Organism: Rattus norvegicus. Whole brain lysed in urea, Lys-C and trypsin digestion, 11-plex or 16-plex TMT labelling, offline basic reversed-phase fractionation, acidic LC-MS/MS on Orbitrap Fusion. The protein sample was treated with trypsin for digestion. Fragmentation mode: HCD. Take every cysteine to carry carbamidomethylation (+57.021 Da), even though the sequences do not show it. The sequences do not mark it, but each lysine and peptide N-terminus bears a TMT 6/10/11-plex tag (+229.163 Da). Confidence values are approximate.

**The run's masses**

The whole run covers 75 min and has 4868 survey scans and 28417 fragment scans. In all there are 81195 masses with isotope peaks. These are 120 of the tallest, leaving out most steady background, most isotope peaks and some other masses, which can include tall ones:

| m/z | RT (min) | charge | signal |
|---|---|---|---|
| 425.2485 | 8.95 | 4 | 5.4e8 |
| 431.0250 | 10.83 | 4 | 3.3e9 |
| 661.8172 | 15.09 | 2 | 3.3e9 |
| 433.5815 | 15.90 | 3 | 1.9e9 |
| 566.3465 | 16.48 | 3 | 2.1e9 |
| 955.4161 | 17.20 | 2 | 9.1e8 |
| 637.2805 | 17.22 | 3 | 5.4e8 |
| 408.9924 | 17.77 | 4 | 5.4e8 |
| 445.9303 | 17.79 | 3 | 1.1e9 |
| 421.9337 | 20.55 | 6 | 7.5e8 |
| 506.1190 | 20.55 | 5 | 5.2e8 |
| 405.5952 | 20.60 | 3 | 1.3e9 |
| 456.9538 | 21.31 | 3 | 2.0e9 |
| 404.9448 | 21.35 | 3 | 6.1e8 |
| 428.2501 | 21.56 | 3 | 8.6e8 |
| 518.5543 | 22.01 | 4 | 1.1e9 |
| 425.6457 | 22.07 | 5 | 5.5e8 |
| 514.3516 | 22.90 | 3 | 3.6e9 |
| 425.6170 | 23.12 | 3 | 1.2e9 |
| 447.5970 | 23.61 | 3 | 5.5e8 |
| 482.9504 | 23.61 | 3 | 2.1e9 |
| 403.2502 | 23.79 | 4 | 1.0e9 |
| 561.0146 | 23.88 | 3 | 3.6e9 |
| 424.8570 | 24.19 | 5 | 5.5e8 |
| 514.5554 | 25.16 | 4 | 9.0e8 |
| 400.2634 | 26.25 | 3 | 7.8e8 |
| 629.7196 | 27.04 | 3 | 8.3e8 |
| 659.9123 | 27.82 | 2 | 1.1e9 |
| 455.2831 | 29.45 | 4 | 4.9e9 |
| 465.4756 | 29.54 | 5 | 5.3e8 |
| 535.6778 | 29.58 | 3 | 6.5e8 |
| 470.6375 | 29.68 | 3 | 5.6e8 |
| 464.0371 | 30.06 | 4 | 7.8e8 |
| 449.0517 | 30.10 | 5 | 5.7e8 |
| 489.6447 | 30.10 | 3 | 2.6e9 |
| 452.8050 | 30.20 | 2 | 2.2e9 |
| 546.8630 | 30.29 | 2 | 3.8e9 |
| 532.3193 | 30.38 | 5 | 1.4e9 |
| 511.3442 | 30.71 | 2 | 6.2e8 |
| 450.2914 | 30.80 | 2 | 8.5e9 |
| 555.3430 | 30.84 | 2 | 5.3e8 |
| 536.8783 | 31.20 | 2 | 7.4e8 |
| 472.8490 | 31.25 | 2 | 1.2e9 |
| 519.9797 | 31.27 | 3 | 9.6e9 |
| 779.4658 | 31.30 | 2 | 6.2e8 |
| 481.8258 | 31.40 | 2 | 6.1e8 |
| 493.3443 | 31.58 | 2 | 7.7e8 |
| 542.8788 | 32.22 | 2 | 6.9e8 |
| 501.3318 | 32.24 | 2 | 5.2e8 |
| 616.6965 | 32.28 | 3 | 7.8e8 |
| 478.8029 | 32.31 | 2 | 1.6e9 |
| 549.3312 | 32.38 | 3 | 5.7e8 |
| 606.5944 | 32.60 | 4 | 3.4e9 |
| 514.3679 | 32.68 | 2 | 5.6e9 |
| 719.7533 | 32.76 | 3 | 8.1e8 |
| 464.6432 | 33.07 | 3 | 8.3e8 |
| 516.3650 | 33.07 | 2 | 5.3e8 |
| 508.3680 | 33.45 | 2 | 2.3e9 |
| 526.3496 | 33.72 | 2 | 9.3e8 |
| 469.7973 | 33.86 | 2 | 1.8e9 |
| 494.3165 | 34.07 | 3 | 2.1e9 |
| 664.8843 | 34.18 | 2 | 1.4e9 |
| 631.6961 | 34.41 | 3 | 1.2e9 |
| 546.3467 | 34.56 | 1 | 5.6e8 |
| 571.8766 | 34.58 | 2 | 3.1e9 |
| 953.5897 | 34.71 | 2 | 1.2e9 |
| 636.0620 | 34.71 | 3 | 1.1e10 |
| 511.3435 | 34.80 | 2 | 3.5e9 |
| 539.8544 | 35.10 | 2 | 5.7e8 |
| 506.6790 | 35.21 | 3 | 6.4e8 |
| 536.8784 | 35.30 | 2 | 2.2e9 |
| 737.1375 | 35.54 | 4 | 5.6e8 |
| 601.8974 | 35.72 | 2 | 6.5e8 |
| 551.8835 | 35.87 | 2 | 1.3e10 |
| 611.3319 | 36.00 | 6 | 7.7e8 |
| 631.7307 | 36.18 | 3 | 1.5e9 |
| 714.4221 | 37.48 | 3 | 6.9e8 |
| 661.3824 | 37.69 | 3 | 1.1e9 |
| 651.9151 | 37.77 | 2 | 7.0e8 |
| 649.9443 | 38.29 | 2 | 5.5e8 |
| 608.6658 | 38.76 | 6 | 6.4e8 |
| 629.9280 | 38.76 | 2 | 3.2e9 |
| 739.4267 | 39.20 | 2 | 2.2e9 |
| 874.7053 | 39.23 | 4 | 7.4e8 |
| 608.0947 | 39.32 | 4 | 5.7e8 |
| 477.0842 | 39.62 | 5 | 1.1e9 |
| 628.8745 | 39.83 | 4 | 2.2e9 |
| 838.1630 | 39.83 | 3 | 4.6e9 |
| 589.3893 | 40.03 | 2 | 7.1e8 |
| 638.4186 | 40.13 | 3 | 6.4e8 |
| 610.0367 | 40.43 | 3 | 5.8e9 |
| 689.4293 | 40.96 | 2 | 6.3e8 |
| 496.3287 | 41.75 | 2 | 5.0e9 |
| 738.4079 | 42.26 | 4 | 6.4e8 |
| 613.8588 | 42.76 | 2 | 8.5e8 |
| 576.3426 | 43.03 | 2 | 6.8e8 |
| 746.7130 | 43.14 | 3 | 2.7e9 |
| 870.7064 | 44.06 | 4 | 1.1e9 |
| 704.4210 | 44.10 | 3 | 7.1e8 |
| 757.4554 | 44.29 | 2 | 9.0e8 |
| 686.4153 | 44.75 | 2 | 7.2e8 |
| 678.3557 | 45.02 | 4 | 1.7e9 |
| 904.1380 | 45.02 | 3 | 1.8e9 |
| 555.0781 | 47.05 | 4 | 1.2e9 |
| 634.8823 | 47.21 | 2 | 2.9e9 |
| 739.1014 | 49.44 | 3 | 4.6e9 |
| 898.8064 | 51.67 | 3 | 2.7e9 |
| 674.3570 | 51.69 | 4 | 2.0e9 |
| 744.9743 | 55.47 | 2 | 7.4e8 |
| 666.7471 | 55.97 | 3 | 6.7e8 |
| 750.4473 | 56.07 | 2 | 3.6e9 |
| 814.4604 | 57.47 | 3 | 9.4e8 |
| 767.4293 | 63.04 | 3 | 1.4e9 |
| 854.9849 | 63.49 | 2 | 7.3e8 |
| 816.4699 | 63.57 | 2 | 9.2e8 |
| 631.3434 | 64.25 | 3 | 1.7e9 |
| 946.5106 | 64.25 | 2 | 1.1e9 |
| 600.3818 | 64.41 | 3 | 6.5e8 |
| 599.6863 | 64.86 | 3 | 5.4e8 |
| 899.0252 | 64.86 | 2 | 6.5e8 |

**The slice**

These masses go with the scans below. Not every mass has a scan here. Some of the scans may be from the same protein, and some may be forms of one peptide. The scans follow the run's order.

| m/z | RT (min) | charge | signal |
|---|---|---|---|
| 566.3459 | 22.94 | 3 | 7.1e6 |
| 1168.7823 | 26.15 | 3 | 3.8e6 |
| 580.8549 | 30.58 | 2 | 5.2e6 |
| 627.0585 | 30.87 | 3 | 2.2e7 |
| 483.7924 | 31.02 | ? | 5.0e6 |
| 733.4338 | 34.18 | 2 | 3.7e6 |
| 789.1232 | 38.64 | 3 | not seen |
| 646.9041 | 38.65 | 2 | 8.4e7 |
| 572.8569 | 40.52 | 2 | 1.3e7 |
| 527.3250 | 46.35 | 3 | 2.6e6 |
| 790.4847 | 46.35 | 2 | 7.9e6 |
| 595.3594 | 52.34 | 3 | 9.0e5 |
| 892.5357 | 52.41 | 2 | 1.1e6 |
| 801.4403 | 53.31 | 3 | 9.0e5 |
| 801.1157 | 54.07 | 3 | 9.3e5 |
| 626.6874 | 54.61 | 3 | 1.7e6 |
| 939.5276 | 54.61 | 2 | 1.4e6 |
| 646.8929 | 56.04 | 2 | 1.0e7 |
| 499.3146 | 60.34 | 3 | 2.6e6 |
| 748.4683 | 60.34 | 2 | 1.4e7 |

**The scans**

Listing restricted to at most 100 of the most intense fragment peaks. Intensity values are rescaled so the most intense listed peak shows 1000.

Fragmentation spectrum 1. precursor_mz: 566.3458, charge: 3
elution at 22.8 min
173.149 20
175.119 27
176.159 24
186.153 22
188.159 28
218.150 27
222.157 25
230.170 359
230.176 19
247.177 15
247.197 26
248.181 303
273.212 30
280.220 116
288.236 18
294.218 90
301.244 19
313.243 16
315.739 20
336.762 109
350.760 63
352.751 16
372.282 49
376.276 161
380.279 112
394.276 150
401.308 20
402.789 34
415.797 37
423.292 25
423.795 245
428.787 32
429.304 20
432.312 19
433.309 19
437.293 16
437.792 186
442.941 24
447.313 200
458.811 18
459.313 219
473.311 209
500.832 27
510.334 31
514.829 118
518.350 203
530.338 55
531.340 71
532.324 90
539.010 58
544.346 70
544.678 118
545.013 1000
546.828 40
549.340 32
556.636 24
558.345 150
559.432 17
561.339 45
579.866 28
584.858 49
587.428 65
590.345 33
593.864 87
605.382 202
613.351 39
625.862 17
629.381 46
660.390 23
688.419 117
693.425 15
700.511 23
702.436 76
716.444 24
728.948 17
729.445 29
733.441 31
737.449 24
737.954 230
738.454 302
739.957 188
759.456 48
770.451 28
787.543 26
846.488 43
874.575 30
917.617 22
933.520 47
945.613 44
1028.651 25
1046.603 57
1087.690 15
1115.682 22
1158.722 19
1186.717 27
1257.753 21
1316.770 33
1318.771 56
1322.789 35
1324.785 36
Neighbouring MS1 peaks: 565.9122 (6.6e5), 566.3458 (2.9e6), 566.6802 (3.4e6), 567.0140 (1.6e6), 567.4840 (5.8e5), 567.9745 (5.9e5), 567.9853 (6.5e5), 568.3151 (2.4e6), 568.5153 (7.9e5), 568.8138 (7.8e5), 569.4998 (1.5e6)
What it could be:
1. KLSSAM(ox)SAAK 0.99
From: Malate dehydrogenase, cytoplasmic (Mdh1, O88989)
Fragment assignments: {"376.276": "y1", "447.313": "y2", "518.350": "y3", "605.382": "y4", "587.428": "b1", "294.218": "b1^2+", "700.511": "b2", "350.760": "b2^2+", "787.543": "b3", "394.276": "b3^2+", "874.575": "b4", "437.792": "b4^2+", "945.613": "b5", "473.311": "b5^2+", "546.828": "b6^2+", "590.345": "b7^2+", "625.862": "b8^2+", "429.304": "y2-18", "688.419": "y5-64", "759.456": "y6-64", "846.488": "y7-64", "933.520": "y8-64", "1046.603": "y9-64", "428.787": "b4-18^2+", "1028.651": "b6-64", "1115.682": "b7-64", "1186.717": "b8-64", "1257.753": "b9-64", "559.432": "a1", "917.617": "a5", "545.013": "parent-64^3+", "230.170": "cleaved tag"}

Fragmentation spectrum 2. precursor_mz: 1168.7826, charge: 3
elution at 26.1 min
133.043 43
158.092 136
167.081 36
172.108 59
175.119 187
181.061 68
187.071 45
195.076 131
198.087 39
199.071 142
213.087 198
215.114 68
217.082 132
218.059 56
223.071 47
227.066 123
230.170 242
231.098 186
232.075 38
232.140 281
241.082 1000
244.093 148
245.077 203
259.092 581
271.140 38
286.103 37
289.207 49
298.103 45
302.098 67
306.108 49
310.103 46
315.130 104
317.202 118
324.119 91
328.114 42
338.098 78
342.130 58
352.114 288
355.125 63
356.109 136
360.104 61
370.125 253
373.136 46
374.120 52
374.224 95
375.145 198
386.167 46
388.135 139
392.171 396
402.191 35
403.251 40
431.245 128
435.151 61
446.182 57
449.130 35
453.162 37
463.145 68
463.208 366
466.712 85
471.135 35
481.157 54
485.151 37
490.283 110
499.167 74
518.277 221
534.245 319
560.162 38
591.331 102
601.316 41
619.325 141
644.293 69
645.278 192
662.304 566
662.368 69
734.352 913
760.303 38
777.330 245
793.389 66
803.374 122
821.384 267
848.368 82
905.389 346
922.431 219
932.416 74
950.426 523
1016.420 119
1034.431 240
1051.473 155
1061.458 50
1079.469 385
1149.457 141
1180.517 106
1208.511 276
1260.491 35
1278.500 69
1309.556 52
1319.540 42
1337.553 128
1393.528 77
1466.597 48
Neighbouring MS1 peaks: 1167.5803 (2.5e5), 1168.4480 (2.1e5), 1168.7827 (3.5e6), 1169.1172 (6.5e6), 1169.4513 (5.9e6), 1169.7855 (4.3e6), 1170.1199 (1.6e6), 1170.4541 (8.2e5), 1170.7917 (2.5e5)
What it could be:
1. SGGSTDSEEEEEEEEEEDEDEGADQAACGR 0.99
From: Protein phosphatase 6, regulatory subunit 1 (Ppp6r1, A0ABK0LTU6)
Fragment assignments: {"175.119": "y1", "232.140": "y2", "392.171": "y3", "463.208": "y4", "534.245": "y5", "662.304": "y6", "777.330": "y7", "848.368": "y8", "905.389": "y9", "1034.431": "y10", "1149.457": "y11", "1278.500": "y12", "1393.528": "y13", "317.202": "b1", "374.224": "b2", "431.245": "b3", "518.277": "b4", "619.325": "b5", "734.352": "b6", "821.384": "b7", "950.426": "b8", "1079.469": "b9", "1208.511": "b10", "1337.553": "b11", "1466.597": "b12", "158.092": "y1-17", "215.114": "y2-17", "375.145": "y3-17", "446.182": "y4-17", "645.278": "y6-17", "760.303": "y7-17", "1016.420": "y10-18", "1260.491": "y12-18", "601.316": "b5-18", "803.374": "b7-18", "932.416": "b8-18", "1061.458": "b9-18", "1319.540": "b11-18", "289.207": "a1", "403.251": "a3", "490.283": "a4", "591.331": "a5", "793.389": "a7", "922.431": "a8", "1051.473": "a9", "1180.517": "a10", "1309.556": "a11", "187.071": "internal EG", "199.071": "internal TD-18", "217.082": "internal TD", "218.059": "internal CG", "227.066": "internal ED-18", "231.098": "internal EE-28", "232.075": "internal AC", "241.082": "internal EE-18", "244.093": "internal DQ", "245.077": "internal ED", "259.092": "internal EE", "271.140": "internal QAA", "302.098": "internal DEG", "315.130": "internal ADQ", "356.109": "internal EED-18", "360.104": "internal DED", "370.125": "internal EEE-18", "373.136": "internal DEGA", "374.120": "internal EED", "386.167": "internal ADQA", "388.135": "internal EEE", "133.043": "immonium C(cam)", "230.170": "cleaved tag"}

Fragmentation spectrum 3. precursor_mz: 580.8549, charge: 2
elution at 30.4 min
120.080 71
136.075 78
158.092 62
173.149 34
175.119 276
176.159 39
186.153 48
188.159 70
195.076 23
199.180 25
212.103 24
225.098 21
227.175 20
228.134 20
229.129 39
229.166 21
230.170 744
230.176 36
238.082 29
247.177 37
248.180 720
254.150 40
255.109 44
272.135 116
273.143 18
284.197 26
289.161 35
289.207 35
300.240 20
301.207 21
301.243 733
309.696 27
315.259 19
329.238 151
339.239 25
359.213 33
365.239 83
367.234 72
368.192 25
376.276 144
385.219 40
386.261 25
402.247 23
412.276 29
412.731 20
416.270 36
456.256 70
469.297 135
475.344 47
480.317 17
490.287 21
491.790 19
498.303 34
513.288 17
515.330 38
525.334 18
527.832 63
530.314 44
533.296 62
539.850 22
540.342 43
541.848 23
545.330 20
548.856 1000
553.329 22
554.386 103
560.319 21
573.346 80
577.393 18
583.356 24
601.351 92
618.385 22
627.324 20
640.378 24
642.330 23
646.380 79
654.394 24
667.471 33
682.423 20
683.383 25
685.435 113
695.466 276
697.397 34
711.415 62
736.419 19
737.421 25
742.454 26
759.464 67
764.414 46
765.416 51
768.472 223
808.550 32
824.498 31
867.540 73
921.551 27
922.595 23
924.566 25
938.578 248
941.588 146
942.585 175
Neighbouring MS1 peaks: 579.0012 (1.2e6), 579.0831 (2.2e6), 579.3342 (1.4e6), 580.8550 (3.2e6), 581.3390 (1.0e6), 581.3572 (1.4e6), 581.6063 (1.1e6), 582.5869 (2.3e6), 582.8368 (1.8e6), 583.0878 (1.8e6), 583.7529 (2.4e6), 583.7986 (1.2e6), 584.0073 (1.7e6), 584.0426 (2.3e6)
What it could be:
1. VM(ox)GILINR 0.99
From: Protein phosphatase 6, regulatory subunit 1 (Ppp6r1, A0ABK0LTU6)
Fragment assignments: {"175.119": "y1", "289.161": "y2", "402.247": "y3", "515.330": "y4", "685.435": "y6", "329.238": "b1", "533.296": "b3", "646.380": "b4", "759.464": "b5", "158.092": "y1-17", "272.135": "y2-17", "385.219": "y3-17", "498.303": "y4-17", "768.472": "y7-64", "412.276": "b2-64", "469.297": "b3-64", "695.466": "b5-64", "808.550": "b6-64", "922.595": "b7-64", "301.243": "a1", "618.385": "a4", "548.856": "parent-64^2+", "284.197": "internal GIL", "230.170": "cleaved tag"}

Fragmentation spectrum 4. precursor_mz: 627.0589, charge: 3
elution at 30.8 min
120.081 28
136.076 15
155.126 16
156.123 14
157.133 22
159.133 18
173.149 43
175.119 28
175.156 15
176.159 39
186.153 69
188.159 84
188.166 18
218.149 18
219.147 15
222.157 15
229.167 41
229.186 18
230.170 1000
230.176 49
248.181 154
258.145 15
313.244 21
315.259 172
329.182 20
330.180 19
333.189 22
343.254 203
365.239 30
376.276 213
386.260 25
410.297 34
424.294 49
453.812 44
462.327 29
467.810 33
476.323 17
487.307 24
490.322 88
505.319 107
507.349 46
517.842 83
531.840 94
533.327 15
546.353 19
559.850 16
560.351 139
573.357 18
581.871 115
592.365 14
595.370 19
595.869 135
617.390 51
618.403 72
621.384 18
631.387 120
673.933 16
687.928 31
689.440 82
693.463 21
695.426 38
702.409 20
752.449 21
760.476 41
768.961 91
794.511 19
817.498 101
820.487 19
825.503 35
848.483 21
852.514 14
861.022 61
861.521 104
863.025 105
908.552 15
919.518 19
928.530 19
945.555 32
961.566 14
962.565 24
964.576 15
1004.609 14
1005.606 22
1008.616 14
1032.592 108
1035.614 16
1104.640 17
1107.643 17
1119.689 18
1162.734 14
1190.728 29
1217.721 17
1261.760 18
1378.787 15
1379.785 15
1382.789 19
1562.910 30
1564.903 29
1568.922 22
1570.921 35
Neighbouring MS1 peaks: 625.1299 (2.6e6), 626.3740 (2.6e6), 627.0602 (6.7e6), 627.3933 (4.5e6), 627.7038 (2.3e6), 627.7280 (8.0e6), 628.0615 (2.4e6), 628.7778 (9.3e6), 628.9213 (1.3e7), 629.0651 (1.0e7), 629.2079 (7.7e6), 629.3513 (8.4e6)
What it could be:
1. IFKSQGAALEK 0.99
From: Malate dehydrogenase, cytoplasmic (Mdh1, O88989)
Fragment assignments: {"376.276": "y1", "505.319": "y2", "618.403": "y3", "689.440": "y4", "760.476": "y5", "817.498": "y6", "945.555": "y7", "1032.592": "y8", "695.426": "y9^2+", "768.961": "y10^2+", "343.254": "b1", "490.322": "b2", "424.294": "b3^2+", "467.810": "b4^2+", "531.840": "b5^2+", "1119.689": "b6", "560.351": "b6^2+", "1190.728": "b7", "595.869": "b7^2+", "1261.760": "b8", "631.387": "b8^2+", "687.928": "b9^2+", "752.449": "b10^2+", "487.307": "y2-18", "928.530": "y7-17", "315.259": "a1", "462.327": "a2", "1162.734": "a7", "621.384": "parent-17^3+", "573.357": "internal KSQ", "592.365": "internal FKS", "120.081": "immonium F", "230.170": "cleaved tag"}

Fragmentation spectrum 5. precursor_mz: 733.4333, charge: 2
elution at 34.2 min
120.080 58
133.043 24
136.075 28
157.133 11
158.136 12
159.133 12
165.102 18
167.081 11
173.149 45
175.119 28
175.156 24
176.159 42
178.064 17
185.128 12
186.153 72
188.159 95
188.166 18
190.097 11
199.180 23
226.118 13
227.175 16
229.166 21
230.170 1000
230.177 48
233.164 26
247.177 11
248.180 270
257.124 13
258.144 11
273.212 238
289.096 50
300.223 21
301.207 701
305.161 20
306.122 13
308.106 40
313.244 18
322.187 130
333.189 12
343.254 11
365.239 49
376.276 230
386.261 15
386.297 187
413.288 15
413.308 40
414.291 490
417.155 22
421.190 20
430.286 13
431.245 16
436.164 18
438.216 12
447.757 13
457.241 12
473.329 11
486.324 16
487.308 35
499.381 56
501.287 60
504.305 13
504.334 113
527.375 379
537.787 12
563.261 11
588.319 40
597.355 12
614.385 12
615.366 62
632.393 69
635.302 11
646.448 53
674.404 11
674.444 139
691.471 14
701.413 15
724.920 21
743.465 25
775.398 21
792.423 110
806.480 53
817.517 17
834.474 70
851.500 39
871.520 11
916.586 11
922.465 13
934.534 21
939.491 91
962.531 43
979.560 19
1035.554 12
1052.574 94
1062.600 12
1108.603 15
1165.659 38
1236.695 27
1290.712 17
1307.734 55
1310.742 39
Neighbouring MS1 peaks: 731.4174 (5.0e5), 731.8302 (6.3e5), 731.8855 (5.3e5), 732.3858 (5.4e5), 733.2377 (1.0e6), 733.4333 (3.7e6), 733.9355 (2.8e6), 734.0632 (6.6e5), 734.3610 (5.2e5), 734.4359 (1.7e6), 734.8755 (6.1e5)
What it could be:
1. AILFCQQK 0.99
From: tRNA N6-adenosine threonylcarbamoyltransferase, mitochondrial (Osgepl1, Q4V7F3)
Fragment assignments: {"376.276": "y1", "504.334": "y2", "632.393": "y3", "792.423": "y4", "939.491": "y5", "1052.574": "y6", "1165.659": "y7", "301.207": "b1", "414.291": "b2", "527.375": "b3", "674.444": "b4", "834.474": "b5", "962.531": "b6", "486.324": "y2-18", "487.308": "y2-17", "614.385": "y3-18", "615.366": "y3-17", "775.398": "y4-17", "922.465": "y5-17", "1035.554": "y6-17", "273.212": "a1", "386.297": "a2", "499.381": "a3", "646.448": "a4", "806.480": "a5", "934.534": "a6", "724.920": "parent-17^2+", "199.180": "internal IL-28", "227.175": "internal IL", "257.124": "internal QQ", "289.096": "internal CQ", "308.106": "internal FC", "417.155": "internal CQQ", "421.190": "internal LFC", "436.164": "internal FCQ", "120.080": "immonium F", "133.043": "immonium C(cam)", "230.170": "cleaved tag"}

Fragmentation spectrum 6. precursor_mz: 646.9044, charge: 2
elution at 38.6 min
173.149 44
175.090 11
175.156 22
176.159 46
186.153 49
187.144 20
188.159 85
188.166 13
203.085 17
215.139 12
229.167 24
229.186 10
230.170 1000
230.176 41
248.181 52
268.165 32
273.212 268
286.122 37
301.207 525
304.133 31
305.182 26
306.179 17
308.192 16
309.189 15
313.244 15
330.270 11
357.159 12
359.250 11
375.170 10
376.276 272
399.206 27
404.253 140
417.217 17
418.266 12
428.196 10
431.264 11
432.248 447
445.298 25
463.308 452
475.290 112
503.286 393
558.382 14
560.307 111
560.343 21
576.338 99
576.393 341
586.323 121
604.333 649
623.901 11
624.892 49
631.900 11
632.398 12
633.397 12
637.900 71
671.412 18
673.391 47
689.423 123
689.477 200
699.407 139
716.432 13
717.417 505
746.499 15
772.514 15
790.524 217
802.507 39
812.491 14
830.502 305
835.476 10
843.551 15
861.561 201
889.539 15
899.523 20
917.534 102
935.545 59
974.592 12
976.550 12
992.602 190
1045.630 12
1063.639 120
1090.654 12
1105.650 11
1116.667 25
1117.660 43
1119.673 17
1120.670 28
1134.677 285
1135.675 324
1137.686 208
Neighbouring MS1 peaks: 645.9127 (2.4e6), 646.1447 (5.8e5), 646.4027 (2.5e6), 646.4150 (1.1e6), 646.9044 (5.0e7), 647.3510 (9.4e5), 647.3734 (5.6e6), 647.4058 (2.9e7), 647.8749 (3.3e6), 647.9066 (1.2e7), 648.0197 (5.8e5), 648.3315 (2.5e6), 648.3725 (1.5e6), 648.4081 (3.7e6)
What it could be:
1. AMATLLSK 0.99
From: Solute carrier family 12 member 2 (Slc12a2, E9PTX9)
Fragment assignments: {"376.276": "y1", "463.308": "y2", "576.393": "y3", "689.477": "y4", "790.524": "y5", "861.561": "y6", "992.602": "y7", "301.207": "b1", "432.248": "b2", "503.286": "b3", "604.333": "b4", "717.417": "b5", "830.502": "b6", "917.534": "b7", "359.250": "y1-17", "445.298": "y2-18", "558.382": "y3-18", "772.514": "y5-18", "843.551": "y6-18", "974.592": "y7-18", "586.323": "b4-18", "699.407": "b5-18", "812.491": "b6-18", "899.523": "b7-18", "273.212": "a1", "404.253": "a2", "475.290": "a3", "576.338": "a4", "689.423": "a5", "802.507": "a6", "889.539": "a7", "637.900": "parent-18^2+", "175.090": "internal MA-28", "187.144": "internal TL-28", "203.085": "internal MA", "215.139": "internal TL", "286.122": "internal MAT-18", "304.133": "internal MAT", "417.217": "internal MATL", "230.170": "cleaved tag"}

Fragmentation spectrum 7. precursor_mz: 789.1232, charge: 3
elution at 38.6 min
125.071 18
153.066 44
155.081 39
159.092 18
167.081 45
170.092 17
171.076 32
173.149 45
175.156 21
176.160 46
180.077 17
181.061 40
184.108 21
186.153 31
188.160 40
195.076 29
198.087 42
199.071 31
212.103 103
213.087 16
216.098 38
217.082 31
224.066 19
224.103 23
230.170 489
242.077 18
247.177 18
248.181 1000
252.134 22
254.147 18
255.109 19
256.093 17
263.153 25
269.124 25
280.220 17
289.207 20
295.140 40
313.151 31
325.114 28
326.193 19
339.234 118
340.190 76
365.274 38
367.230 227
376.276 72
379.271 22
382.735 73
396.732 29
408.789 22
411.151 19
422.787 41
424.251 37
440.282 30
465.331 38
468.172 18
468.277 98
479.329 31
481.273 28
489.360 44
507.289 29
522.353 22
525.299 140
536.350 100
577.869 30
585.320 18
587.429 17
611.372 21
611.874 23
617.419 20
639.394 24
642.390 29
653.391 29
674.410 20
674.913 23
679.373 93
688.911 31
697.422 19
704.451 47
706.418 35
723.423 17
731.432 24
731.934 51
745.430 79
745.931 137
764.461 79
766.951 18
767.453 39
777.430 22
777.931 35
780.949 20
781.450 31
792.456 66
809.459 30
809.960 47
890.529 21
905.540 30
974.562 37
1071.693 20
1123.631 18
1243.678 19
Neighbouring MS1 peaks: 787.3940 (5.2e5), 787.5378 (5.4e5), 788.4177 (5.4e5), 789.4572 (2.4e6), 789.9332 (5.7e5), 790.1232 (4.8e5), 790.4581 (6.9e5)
What it could be:
1. KGISLNM(ox)EQWSQLK 0.90
From: Activated RNA polymerase II transcriptional coactivator p15 (Sub1, Q63396)
Fragment assignments: {"376.276": "y1", "489.360": "y2", "617.419": "y3", "704.451": "y4", "890.529": "y5", "587.429": "b1", "379.271": "b3^2+", "422.787": "b4^2+", "479.329": "b5^2+", "1071.693": "b6", "536.350": "b6^2+", "159.092": "immonium W", "230.170": "cleaved tag"}

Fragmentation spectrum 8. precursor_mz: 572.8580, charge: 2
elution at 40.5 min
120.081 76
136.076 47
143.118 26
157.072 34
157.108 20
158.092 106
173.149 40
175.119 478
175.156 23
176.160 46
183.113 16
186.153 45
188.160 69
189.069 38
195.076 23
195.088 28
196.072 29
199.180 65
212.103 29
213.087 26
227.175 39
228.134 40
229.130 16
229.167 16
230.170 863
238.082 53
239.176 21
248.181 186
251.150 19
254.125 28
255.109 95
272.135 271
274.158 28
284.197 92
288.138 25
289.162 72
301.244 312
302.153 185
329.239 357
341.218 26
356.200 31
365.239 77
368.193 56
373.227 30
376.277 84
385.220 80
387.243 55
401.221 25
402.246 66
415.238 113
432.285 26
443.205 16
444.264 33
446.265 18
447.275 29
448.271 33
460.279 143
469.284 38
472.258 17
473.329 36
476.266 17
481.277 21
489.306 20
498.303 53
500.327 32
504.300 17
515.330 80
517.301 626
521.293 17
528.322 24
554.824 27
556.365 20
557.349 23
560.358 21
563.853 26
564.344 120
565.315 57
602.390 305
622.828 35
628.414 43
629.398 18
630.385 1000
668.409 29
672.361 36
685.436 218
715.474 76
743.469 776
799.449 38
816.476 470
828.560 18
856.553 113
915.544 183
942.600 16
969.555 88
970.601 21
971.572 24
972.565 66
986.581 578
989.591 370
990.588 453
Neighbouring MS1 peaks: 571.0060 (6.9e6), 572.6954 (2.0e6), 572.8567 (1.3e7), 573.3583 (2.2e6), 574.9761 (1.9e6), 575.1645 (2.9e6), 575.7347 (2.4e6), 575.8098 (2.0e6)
Relative to scan 3, this peptide measures about 15.99 Da lighter. Recurring here: scan 3's b1, y1, y2, y3, y4 and y6. Shifted by that mass: scan 3's b3 to 517.301, b4 to 630.385, b5 to 743.469.
What it could be:
1. VMGILINR 0.99
From: Protein phosphatase 6, regulatory subunit 1 (Ppp6r1, A0ABK0LTU6)
Fragment assignments: {"175.119": "y1", "289.162": "y2", "402.246": "y3", "515.330": "y4", "628.414": "y5", "685.436": "y6", "816.476": "y7", "329.239": "b1", "460.279": "b2", "517.301": "b3", "630.385": "b4", "743.469": "b5", "856.553": "b6", "970.601": "b7", "157.108": "y1-18", "158.092": "y1-17", "272.135": "y2-17", "385.220": "y3-17", "498.303": "y4-17", "668.409": "y6-17", "799.449": "y7-17", "301.244": "a1", "432.285": "a2", "489.306": "a3", "602.390": "a4", "715.474": "a5", "828.560": "a6", "942.600": "a7", "563.853": "parent-18^2+", "564.344": "parent-17^2+", "189.069": "internal MG", "199.180": "internal IL-28", "227.175": "internal IL", "228.134": "internal IN", "284.197": "internal GIL", "302.153": "internal MGI", "341.218": "internal LIN", "415.238": "internal MGIL", "230.170": "cleaved tag"}

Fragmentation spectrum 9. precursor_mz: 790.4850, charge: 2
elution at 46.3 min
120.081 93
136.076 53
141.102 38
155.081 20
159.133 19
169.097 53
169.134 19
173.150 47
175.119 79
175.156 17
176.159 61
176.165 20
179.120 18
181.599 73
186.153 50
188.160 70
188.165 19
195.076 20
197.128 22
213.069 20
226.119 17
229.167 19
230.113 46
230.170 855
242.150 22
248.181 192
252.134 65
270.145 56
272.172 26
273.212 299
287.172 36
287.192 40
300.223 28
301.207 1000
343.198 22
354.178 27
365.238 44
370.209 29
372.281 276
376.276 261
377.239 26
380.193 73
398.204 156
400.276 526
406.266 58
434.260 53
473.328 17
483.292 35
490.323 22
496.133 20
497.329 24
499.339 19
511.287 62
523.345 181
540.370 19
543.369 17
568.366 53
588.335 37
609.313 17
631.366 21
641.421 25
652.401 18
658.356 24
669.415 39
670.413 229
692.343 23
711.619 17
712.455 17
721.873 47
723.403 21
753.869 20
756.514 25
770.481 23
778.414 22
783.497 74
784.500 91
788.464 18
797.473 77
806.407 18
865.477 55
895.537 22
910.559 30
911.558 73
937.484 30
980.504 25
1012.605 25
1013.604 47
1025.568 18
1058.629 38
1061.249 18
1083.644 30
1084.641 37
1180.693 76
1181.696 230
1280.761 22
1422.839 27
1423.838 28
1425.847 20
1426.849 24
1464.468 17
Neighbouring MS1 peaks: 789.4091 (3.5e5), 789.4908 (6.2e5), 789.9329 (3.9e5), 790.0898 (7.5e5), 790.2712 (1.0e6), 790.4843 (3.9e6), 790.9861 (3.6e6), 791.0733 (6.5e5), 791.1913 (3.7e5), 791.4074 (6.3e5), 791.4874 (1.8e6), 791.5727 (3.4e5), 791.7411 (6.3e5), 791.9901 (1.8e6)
What it could be:
1. AVPATQIFFK 0.99
From: Netrin receptor UNC5A (Unc5a, O08721)
Fragment assignments: {"376.276": "y1", "523.345": "y2", "670.413": "y3", "783.497": "y4", "911.558": "y5", "1012.605": "y6", "1083.644": "y7", "1180.693": "y8", "301.207": "b1", "400.276": "b2", "497.329": "b3", "568.366": "b4", "669.415": "b5", "797.473": "b6", "910.559": "b7", "652.401": "y3-18", "273.212": "a1", "372.281": "a2", "540.370": "a4", "641.421": "a5", "141.102": "internal PA-28", "169.097": "internal PA", "169.134": "internal VP-28", "197.128": "internal VP", "230.113": "internal TQ", "242.150": "internal QI", "252.134": "internal PAT-18", "270.145": "internal PAT", "343.198": "internal TQI", "398.204": "internal PATQ", "511.287": "internal PATQI", "658.356": "internal PATQIF", "120.081": "immonium F", "230.170": "cleaved tag", "1084.641": "y7 13C"}

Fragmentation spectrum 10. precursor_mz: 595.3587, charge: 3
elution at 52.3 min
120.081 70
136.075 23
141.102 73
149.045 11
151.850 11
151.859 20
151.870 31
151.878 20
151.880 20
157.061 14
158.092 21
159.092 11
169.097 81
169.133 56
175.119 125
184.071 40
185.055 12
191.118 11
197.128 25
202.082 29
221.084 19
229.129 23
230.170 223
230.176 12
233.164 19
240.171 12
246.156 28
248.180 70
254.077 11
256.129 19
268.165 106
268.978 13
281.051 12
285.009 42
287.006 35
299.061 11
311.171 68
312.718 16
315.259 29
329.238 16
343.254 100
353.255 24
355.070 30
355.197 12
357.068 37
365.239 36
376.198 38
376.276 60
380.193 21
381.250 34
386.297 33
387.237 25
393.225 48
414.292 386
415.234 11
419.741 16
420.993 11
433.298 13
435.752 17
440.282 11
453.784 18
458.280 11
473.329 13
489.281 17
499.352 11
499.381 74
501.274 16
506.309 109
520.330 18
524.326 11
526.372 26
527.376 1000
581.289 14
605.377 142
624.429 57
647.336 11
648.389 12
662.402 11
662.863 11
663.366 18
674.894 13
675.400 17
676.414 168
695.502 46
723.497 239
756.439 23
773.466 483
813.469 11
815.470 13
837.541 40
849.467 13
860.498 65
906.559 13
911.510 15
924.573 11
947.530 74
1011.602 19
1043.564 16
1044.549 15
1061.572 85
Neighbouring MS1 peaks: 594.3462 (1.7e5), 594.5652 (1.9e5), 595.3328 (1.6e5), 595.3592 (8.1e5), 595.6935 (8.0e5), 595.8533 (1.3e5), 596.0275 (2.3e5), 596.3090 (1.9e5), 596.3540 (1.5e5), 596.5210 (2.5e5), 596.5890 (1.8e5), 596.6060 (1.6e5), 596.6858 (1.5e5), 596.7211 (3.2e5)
What it could be:
1. LALPVNSSPAVIFAR 0.99
From: Choline O-acetyltransferase (Chat, P32738)
Fragment assignments: {"175.119": "y1", "246.156": "y2", "393.225": "y3", "506.309": "y4", "605.377": "y5", "676.414": "y6", "773.466": "y7", "387.237": "y7^2+", "860.498": "y8", "947.530": "y9", "1061.572": "y10", "343.254": "b1", "414.292": "b2", "527.376": "b3", "624.429": "b4", "723.497": "b5", "837.541": "b6", "924.573": "b7", "1011.602": "b8", "158.092": "y1-17", "229.129": "y2-17", "376.198": "y3-17", "489.281": "y4-17", "756.439": "y7-17", "1043.564": "y10-18", "1044.549": "y10-17", "906.559": "b7-18", "315.259": "a1", "386.297": "a2", "499.381": "a3", "695.502": "a5", "141.102": "internal PA-28", "169.097": "internal PA", "169.133": "internal PV-28", "184.071": "internal NS-18", "197.128": "internal PV", "202.082": "internal NS", "256.129": "internal SPA", "268.165": "internal PAV", "311.171": "internal PVN", "355.197": "internal SPAV", "381.250": "internal ALPV", "120.081": "immonium F", "230.170": "cleaved tag"}

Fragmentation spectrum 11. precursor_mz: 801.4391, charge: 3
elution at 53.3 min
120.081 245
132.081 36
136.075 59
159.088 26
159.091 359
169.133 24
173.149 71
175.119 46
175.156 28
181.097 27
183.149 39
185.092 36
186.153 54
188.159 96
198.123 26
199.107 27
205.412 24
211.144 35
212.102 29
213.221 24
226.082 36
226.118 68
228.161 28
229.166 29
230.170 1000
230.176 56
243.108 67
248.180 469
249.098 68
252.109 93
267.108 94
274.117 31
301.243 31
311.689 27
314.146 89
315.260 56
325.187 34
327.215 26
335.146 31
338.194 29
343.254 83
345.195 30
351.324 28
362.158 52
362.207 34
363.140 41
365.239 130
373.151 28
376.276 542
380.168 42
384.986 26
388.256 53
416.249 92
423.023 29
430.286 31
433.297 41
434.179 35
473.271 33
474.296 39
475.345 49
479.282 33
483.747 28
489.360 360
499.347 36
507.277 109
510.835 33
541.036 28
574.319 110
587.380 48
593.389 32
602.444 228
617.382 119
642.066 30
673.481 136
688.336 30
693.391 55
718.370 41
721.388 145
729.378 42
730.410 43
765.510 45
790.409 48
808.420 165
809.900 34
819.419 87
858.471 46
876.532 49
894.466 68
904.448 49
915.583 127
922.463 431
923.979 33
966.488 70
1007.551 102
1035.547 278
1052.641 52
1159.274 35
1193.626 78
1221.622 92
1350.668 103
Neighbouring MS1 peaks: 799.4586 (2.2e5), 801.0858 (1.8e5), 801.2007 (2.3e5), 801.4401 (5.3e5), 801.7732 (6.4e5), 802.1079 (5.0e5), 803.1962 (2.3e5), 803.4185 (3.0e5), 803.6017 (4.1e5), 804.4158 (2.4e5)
What it could be:
1. WGTFSNLWEHNQAIIK 0.99
From: Endothelin-converting enzyme 1 (Ece1, P42893)
Fragment assignments: {"376.276": "y1", "489.360": "y2", "602.444": "y3", "673.481": "y4", "915.583": "y6", "1052.641": "y7", "416.249": "b1", "473.271": "b2", "574.319": "b3", "721.388": "b4", "808.420": "b5", "922.463": "b6", "1035.547": "b7", "1221.622": "b8", "1350.668": "b9", "790.409": "b5-18", "904.448": "b6-18", "388.256": "a1", "693.391": "a4", "894.466": "a6", "1007.551": "a7", "1193.626": "a8", "243.108": "internal NQ", "249.098": "internal EH-18", "252.109": "internal HN", "267.108": "internal EH", "314.146": "internal NQA", "380.168": "internal HNQ", "120.081": "immonium F", "159.091": "immonium W", "230.170": "cleaved tag"}
Likely interfering peptide: NYPNTFWM(ox)NPQYLIK, 3+, precursor 801.76. Ions: b2 507.277, b4 718.370, y4 765.510, b5 819.419, b6 966.488

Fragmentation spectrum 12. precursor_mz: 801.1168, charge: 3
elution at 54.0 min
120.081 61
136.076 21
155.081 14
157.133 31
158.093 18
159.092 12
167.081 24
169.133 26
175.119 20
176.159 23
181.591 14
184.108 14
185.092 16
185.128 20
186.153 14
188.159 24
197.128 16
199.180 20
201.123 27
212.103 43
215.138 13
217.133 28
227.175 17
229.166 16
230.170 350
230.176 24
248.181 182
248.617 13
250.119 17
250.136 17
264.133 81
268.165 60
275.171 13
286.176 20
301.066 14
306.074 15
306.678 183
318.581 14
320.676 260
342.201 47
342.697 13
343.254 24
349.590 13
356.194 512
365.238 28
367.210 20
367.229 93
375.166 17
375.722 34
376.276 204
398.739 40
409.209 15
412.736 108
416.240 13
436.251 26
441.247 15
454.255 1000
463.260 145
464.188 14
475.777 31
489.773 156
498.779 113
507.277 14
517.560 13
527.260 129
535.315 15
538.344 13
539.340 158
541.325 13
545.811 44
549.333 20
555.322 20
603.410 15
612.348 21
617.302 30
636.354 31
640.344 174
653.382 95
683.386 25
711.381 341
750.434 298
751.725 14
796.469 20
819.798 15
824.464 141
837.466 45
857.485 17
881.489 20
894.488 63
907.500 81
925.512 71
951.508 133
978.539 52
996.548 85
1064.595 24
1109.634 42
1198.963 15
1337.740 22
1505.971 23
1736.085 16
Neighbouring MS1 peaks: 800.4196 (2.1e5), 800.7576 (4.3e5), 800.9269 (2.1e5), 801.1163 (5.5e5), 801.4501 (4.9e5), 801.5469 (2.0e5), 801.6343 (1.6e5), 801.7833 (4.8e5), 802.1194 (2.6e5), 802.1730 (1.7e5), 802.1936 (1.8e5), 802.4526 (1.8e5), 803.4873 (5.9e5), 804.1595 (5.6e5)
What it could be:
1. HCLALTALLDLGGSPNYK 0.99
From: SH3 and multiple ankyrin repeat domains protein 1 (Shank1, Q9WV48)
Fragment assignments: {"376.276": "y1", "539.340": "y2", "653.382": "y3", "750.434": "y4", "375.722": "y4^2+", "837.466": "y5", "894.488": "y6", "951.508": "y7", "1064.595": "y8", "367.229": "b1", "527.260": "b2", "264.133": "b2^2+", "640.344": "b3", "320.676": "b3^2+", "711.381": "b4", "356.194": "b4^2+", "824.464": "b5", "412.736": "b5^2+", "925.512": "b6", "463.260": "b6^2+", "996.548": "b7", "498.779": "b7^2+", "1109.634": "b8", "555.322": "b8^2+", "1337.740": "b10", "636.354": "y3-17", "367.210": "y4-17^2+", "907.500": "b6-18", "454.255": "b6-18^2+", "978.539": "b7-18", "489.773": "b7-18^2+", "612.348": "a3", "683.386": "a4", "796.469": "a5", "157.133": "internal LA-28", "167.081": "internal SP-18", "184.108": "internal PN-28", "185.092": "internal SP", "185.128": "internal LA", "197.128": "internal LT-18", "199.180": "internal LL-28", "212.103": "internal PN", "215.138": "internal LT", "227.175": "internal LL", "268.165": "internal ALT-18", "286.176": "internal ALT", "342.201": "internal LLD", "375.166": "internal PNY", "136.076": "immonium Y", "230.170": "cleaved tag"}

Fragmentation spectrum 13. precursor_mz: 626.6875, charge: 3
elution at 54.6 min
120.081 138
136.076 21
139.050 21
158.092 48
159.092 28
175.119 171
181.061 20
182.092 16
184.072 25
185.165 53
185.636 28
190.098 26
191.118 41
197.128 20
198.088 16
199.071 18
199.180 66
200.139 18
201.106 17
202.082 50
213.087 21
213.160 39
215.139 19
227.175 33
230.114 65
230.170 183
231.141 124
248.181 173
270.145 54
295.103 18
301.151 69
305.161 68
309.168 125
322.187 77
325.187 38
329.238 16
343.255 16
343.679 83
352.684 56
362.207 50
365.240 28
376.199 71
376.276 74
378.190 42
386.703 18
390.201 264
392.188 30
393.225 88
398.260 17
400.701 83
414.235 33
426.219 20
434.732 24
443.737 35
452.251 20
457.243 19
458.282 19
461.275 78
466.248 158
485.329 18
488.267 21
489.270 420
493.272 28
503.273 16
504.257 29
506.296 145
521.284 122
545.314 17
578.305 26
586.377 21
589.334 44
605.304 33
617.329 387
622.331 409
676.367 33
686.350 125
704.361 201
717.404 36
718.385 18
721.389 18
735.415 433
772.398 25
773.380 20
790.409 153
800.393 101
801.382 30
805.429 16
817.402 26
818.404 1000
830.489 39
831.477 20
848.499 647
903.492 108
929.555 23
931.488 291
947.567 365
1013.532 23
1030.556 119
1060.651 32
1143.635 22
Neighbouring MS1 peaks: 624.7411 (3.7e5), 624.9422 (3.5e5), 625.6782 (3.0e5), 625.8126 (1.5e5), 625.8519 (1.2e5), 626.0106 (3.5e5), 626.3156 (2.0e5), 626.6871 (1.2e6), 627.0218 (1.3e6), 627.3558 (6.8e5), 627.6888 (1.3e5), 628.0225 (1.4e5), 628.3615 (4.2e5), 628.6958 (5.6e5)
What it could be:
1. CVQSNIVLLTQAFR 0.99
From: Glutaminase kidney isoform, mitochondrial (Gls, P13264)
Fragment assignments: {"175.119": "y1", "322.187": "y2", "393.225": "y3", "521.284": "y4", "622.331": "y5", "735.415": "y6", "848.499": "y7", "947.567": "y8", "1060.651": "y9", "390.201": "b1", "489.270": "b2", "617.329": "b3", "704.361": "b4", "818.404": "b5", "931.488": "b6", "1030.556": "b7", "1143.635": "b8", "158.092": "y1-17", "305.161": "y2-17", "376.199": "y3-17", "503.273": "y4-18", "504.257": "y4-17", "605.304": "y5-17", "717.404": "y6-18", "718.385": "y6-17", "830.489": "y7-18", "831.477": "y7-17", "929.555": "y8-18", "686.350": "b4-18", "800.393": "b5-18", "801.382": "b5-17", "1013.532": "b7-17", "362.207": "a1", "461.275": "a2", "589.334": "a3", "676.367": "a4", "790.409": "a5", "903.492": "a6", "184.072": "internal SN-18", "185.165": "internal IV-28", "197.128": "internal LT-18", "199.180": "internal LL-28", "202.082": "internal SN", "213.160": "internal IV", "215.139": "internal LT", "227.175": "internal LL", "230.114": "internal TQ", "301.151": "internal TQA", "414.235": "internal SNIV", "120.081": "immonium F", "230.170": "cleaved tag"}

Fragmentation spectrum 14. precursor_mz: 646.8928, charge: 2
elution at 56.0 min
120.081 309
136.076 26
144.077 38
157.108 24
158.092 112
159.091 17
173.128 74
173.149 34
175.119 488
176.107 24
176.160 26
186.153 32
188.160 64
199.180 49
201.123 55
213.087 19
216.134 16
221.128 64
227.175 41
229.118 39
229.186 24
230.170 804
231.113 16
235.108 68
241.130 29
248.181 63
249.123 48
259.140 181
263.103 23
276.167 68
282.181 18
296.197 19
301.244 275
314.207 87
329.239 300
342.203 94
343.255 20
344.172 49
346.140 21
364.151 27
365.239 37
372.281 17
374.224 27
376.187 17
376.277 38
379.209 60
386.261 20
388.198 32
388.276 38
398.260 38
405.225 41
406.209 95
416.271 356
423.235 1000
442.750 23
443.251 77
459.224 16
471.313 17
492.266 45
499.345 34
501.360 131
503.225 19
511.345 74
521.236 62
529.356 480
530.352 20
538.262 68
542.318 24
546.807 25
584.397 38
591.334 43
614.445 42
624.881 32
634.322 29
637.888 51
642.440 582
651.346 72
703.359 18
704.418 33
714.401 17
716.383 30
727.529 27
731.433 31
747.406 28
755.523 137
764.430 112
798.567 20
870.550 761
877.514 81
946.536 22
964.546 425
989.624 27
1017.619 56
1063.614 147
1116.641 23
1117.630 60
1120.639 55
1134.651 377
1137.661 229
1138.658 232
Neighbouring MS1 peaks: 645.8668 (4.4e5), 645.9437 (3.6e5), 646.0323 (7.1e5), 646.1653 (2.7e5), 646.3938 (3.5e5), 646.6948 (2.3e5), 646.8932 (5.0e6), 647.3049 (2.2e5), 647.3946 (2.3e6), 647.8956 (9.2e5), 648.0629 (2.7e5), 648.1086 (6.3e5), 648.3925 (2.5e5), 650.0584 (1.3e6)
What it could be:
1. VSILLDFTR 0.99
From: CDP-diacylglycerol--glycerol-3-phosphate 3-phosphatidyltransferase (Pgs1, A6HL41)
Fragment assignments: {"175.119": "y1", "276.167": "y2", "423.235": "y3", "538.262": "y4", "651.346": "y5", "764.430": "y6", "877.514": "y7", "964.546": "y8", "329.239": "b1", "416.271": "b2", "529.356": "b3", "642.440": "b4", "755.523": "b5", "870.550": "b6", "1017.619": "b7", "157.108": "y1-18", "158.092": "y1-17", "259.140": "y2-17", "405.225": "y3-18", "406.209": "y3-17", "521.236": "y4-17", "634.322": "y5-17", "747.406": "y6-17", "946.536": "y8-18", "398.260": "b2-18", "511.345": "b3-18", "301.244": "a1", "388.276": "a2", "501.360": "a3", "614.445": "a4", "727.529": "a5", "989.624": "a7", "637.888": "parent-18^2+", "173.128": "internal SI-28", "199.180": "internal IL-28", "201.123": "internal SI", "221.128": "internal FT-28", "227.175": "internal IL", "229.118": "internal LD", "231.113": "internal FT-18", "235.108": "internal DF-28", "249.123": "internal FT", "263.103": "internal DF", "296.197": "internal SIL-18", "314.207": "internal SIL", "342.203": "internal LLD", "346.140": "internal DFT-18", "364.151": "internal DFT", "376.187": "internal LDF", "120.081": "immonium F", "230.170": "cleaved tag"}

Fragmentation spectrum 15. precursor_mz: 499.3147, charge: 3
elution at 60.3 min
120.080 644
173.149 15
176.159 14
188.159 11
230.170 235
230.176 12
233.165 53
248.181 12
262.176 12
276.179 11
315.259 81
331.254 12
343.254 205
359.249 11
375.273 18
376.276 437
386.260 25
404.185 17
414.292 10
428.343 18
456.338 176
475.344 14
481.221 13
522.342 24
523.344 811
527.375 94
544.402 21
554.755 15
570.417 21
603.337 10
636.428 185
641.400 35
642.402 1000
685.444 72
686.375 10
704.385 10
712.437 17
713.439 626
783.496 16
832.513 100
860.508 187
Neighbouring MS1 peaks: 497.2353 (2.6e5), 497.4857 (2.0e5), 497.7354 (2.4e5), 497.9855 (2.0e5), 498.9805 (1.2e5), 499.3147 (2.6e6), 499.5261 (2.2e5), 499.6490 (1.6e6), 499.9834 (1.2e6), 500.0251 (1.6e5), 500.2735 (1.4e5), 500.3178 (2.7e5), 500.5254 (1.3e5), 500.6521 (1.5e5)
What it could be:
1. IIADAFLFK 0.99
From: Isopentenyl-diphosphate Delta-isomerase 1 (Idi1, O35760)
Fragment assignments: {"376.276": "y1", "523.344": "y2", "262.176": "y2^2+", "636.428": "y3", "783.496": "y4", "343.254": "b1", "456.338": "b2", "527.375": "b3", "642.402": "b4", "713.439": "b5", "860.508": "b6", "359.249": "y1-17", "315.259": "a1", "428.343": "a2", "685.444": "a5", "832.513": "a6", "120.080": "immonium F", "230.170": "cleaved tag"}

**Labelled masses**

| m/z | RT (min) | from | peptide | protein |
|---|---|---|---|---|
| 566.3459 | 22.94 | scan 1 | KLSSAM(ox)SAAK | Mdh1 |
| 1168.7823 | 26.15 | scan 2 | SGGSTDSEEEEEEEEEEDEDEGADQAACGR | Ppp6r1 |
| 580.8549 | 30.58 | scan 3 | VM(ox)GILINR | Ppp6r1 |
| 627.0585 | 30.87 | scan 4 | IFKSQGAALEK | Mdh1 |
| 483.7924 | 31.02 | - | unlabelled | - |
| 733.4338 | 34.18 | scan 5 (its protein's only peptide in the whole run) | AILFCQQK | Osgepl1 (rests on one peptide) |
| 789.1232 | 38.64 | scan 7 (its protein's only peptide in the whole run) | KGISLNM(ox)EQWSQLK | Sub1 (rests on one peptide) |
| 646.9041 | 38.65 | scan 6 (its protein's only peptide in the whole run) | AMATLLSK | Slc12a2 (rests on one peptide) |
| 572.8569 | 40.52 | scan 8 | VMGILINR | Ppp6r1 |
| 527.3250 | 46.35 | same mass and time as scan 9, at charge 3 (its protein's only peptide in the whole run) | AVPATQIFFK | Unc5a (rests on one peptide) |
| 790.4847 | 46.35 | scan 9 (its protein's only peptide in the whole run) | AVPATQIFFK | Unc5a (rests on one peptide) |
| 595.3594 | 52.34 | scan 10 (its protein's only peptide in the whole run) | LALPVNSSPAVIFAR | Chat (rests on one peptide) |
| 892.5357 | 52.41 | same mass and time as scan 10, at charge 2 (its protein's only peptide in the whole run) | LALPVNSSPAVIFAR | Chat (rests on one peptide) |
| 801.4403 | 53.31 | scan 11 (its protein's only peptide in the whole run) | WGTFSNLWEHNQAIIK | Ece1 (rests on one peptide) |
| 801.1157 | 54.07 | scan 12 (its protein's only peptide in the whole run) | HCLALTALLDLGGSPNYK | Shank1 (rests on one peptide) |
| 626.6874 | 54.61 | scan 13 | CVQSNIVLLTQAFR | Gls |
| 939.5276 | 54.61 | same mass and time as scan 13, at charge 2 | CVQSNIVLLTQAFR | Gls |
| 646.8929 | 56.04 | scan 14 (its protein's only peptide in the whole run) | VSILLDFTR | Pgs1 (rests on one peptide) |
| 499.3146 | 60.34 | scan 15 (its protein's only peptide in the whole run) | IIADAFLFK | Idi1 (rests on one peptide) |
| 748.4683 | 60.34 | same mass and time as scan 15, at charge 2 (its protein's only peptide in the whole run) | IIADAFLFK | Idi1 (rests on one peptide) |

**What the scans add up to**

- Scans 1 and 4: 2 peptides of Malate dehydrogenase, cytoplasmic (Mdh1, O88989). These scans cover residues 108-118 and 239-248 of its 334 residues.
- Scans 2, 3 and 8: 2 peptides of Protein phosphatase 6, regulatory subunit 1 (Ppp6r1, A0ABK0LTU6). These scans cover residues 154-161 and 689-718 of its 886 residues.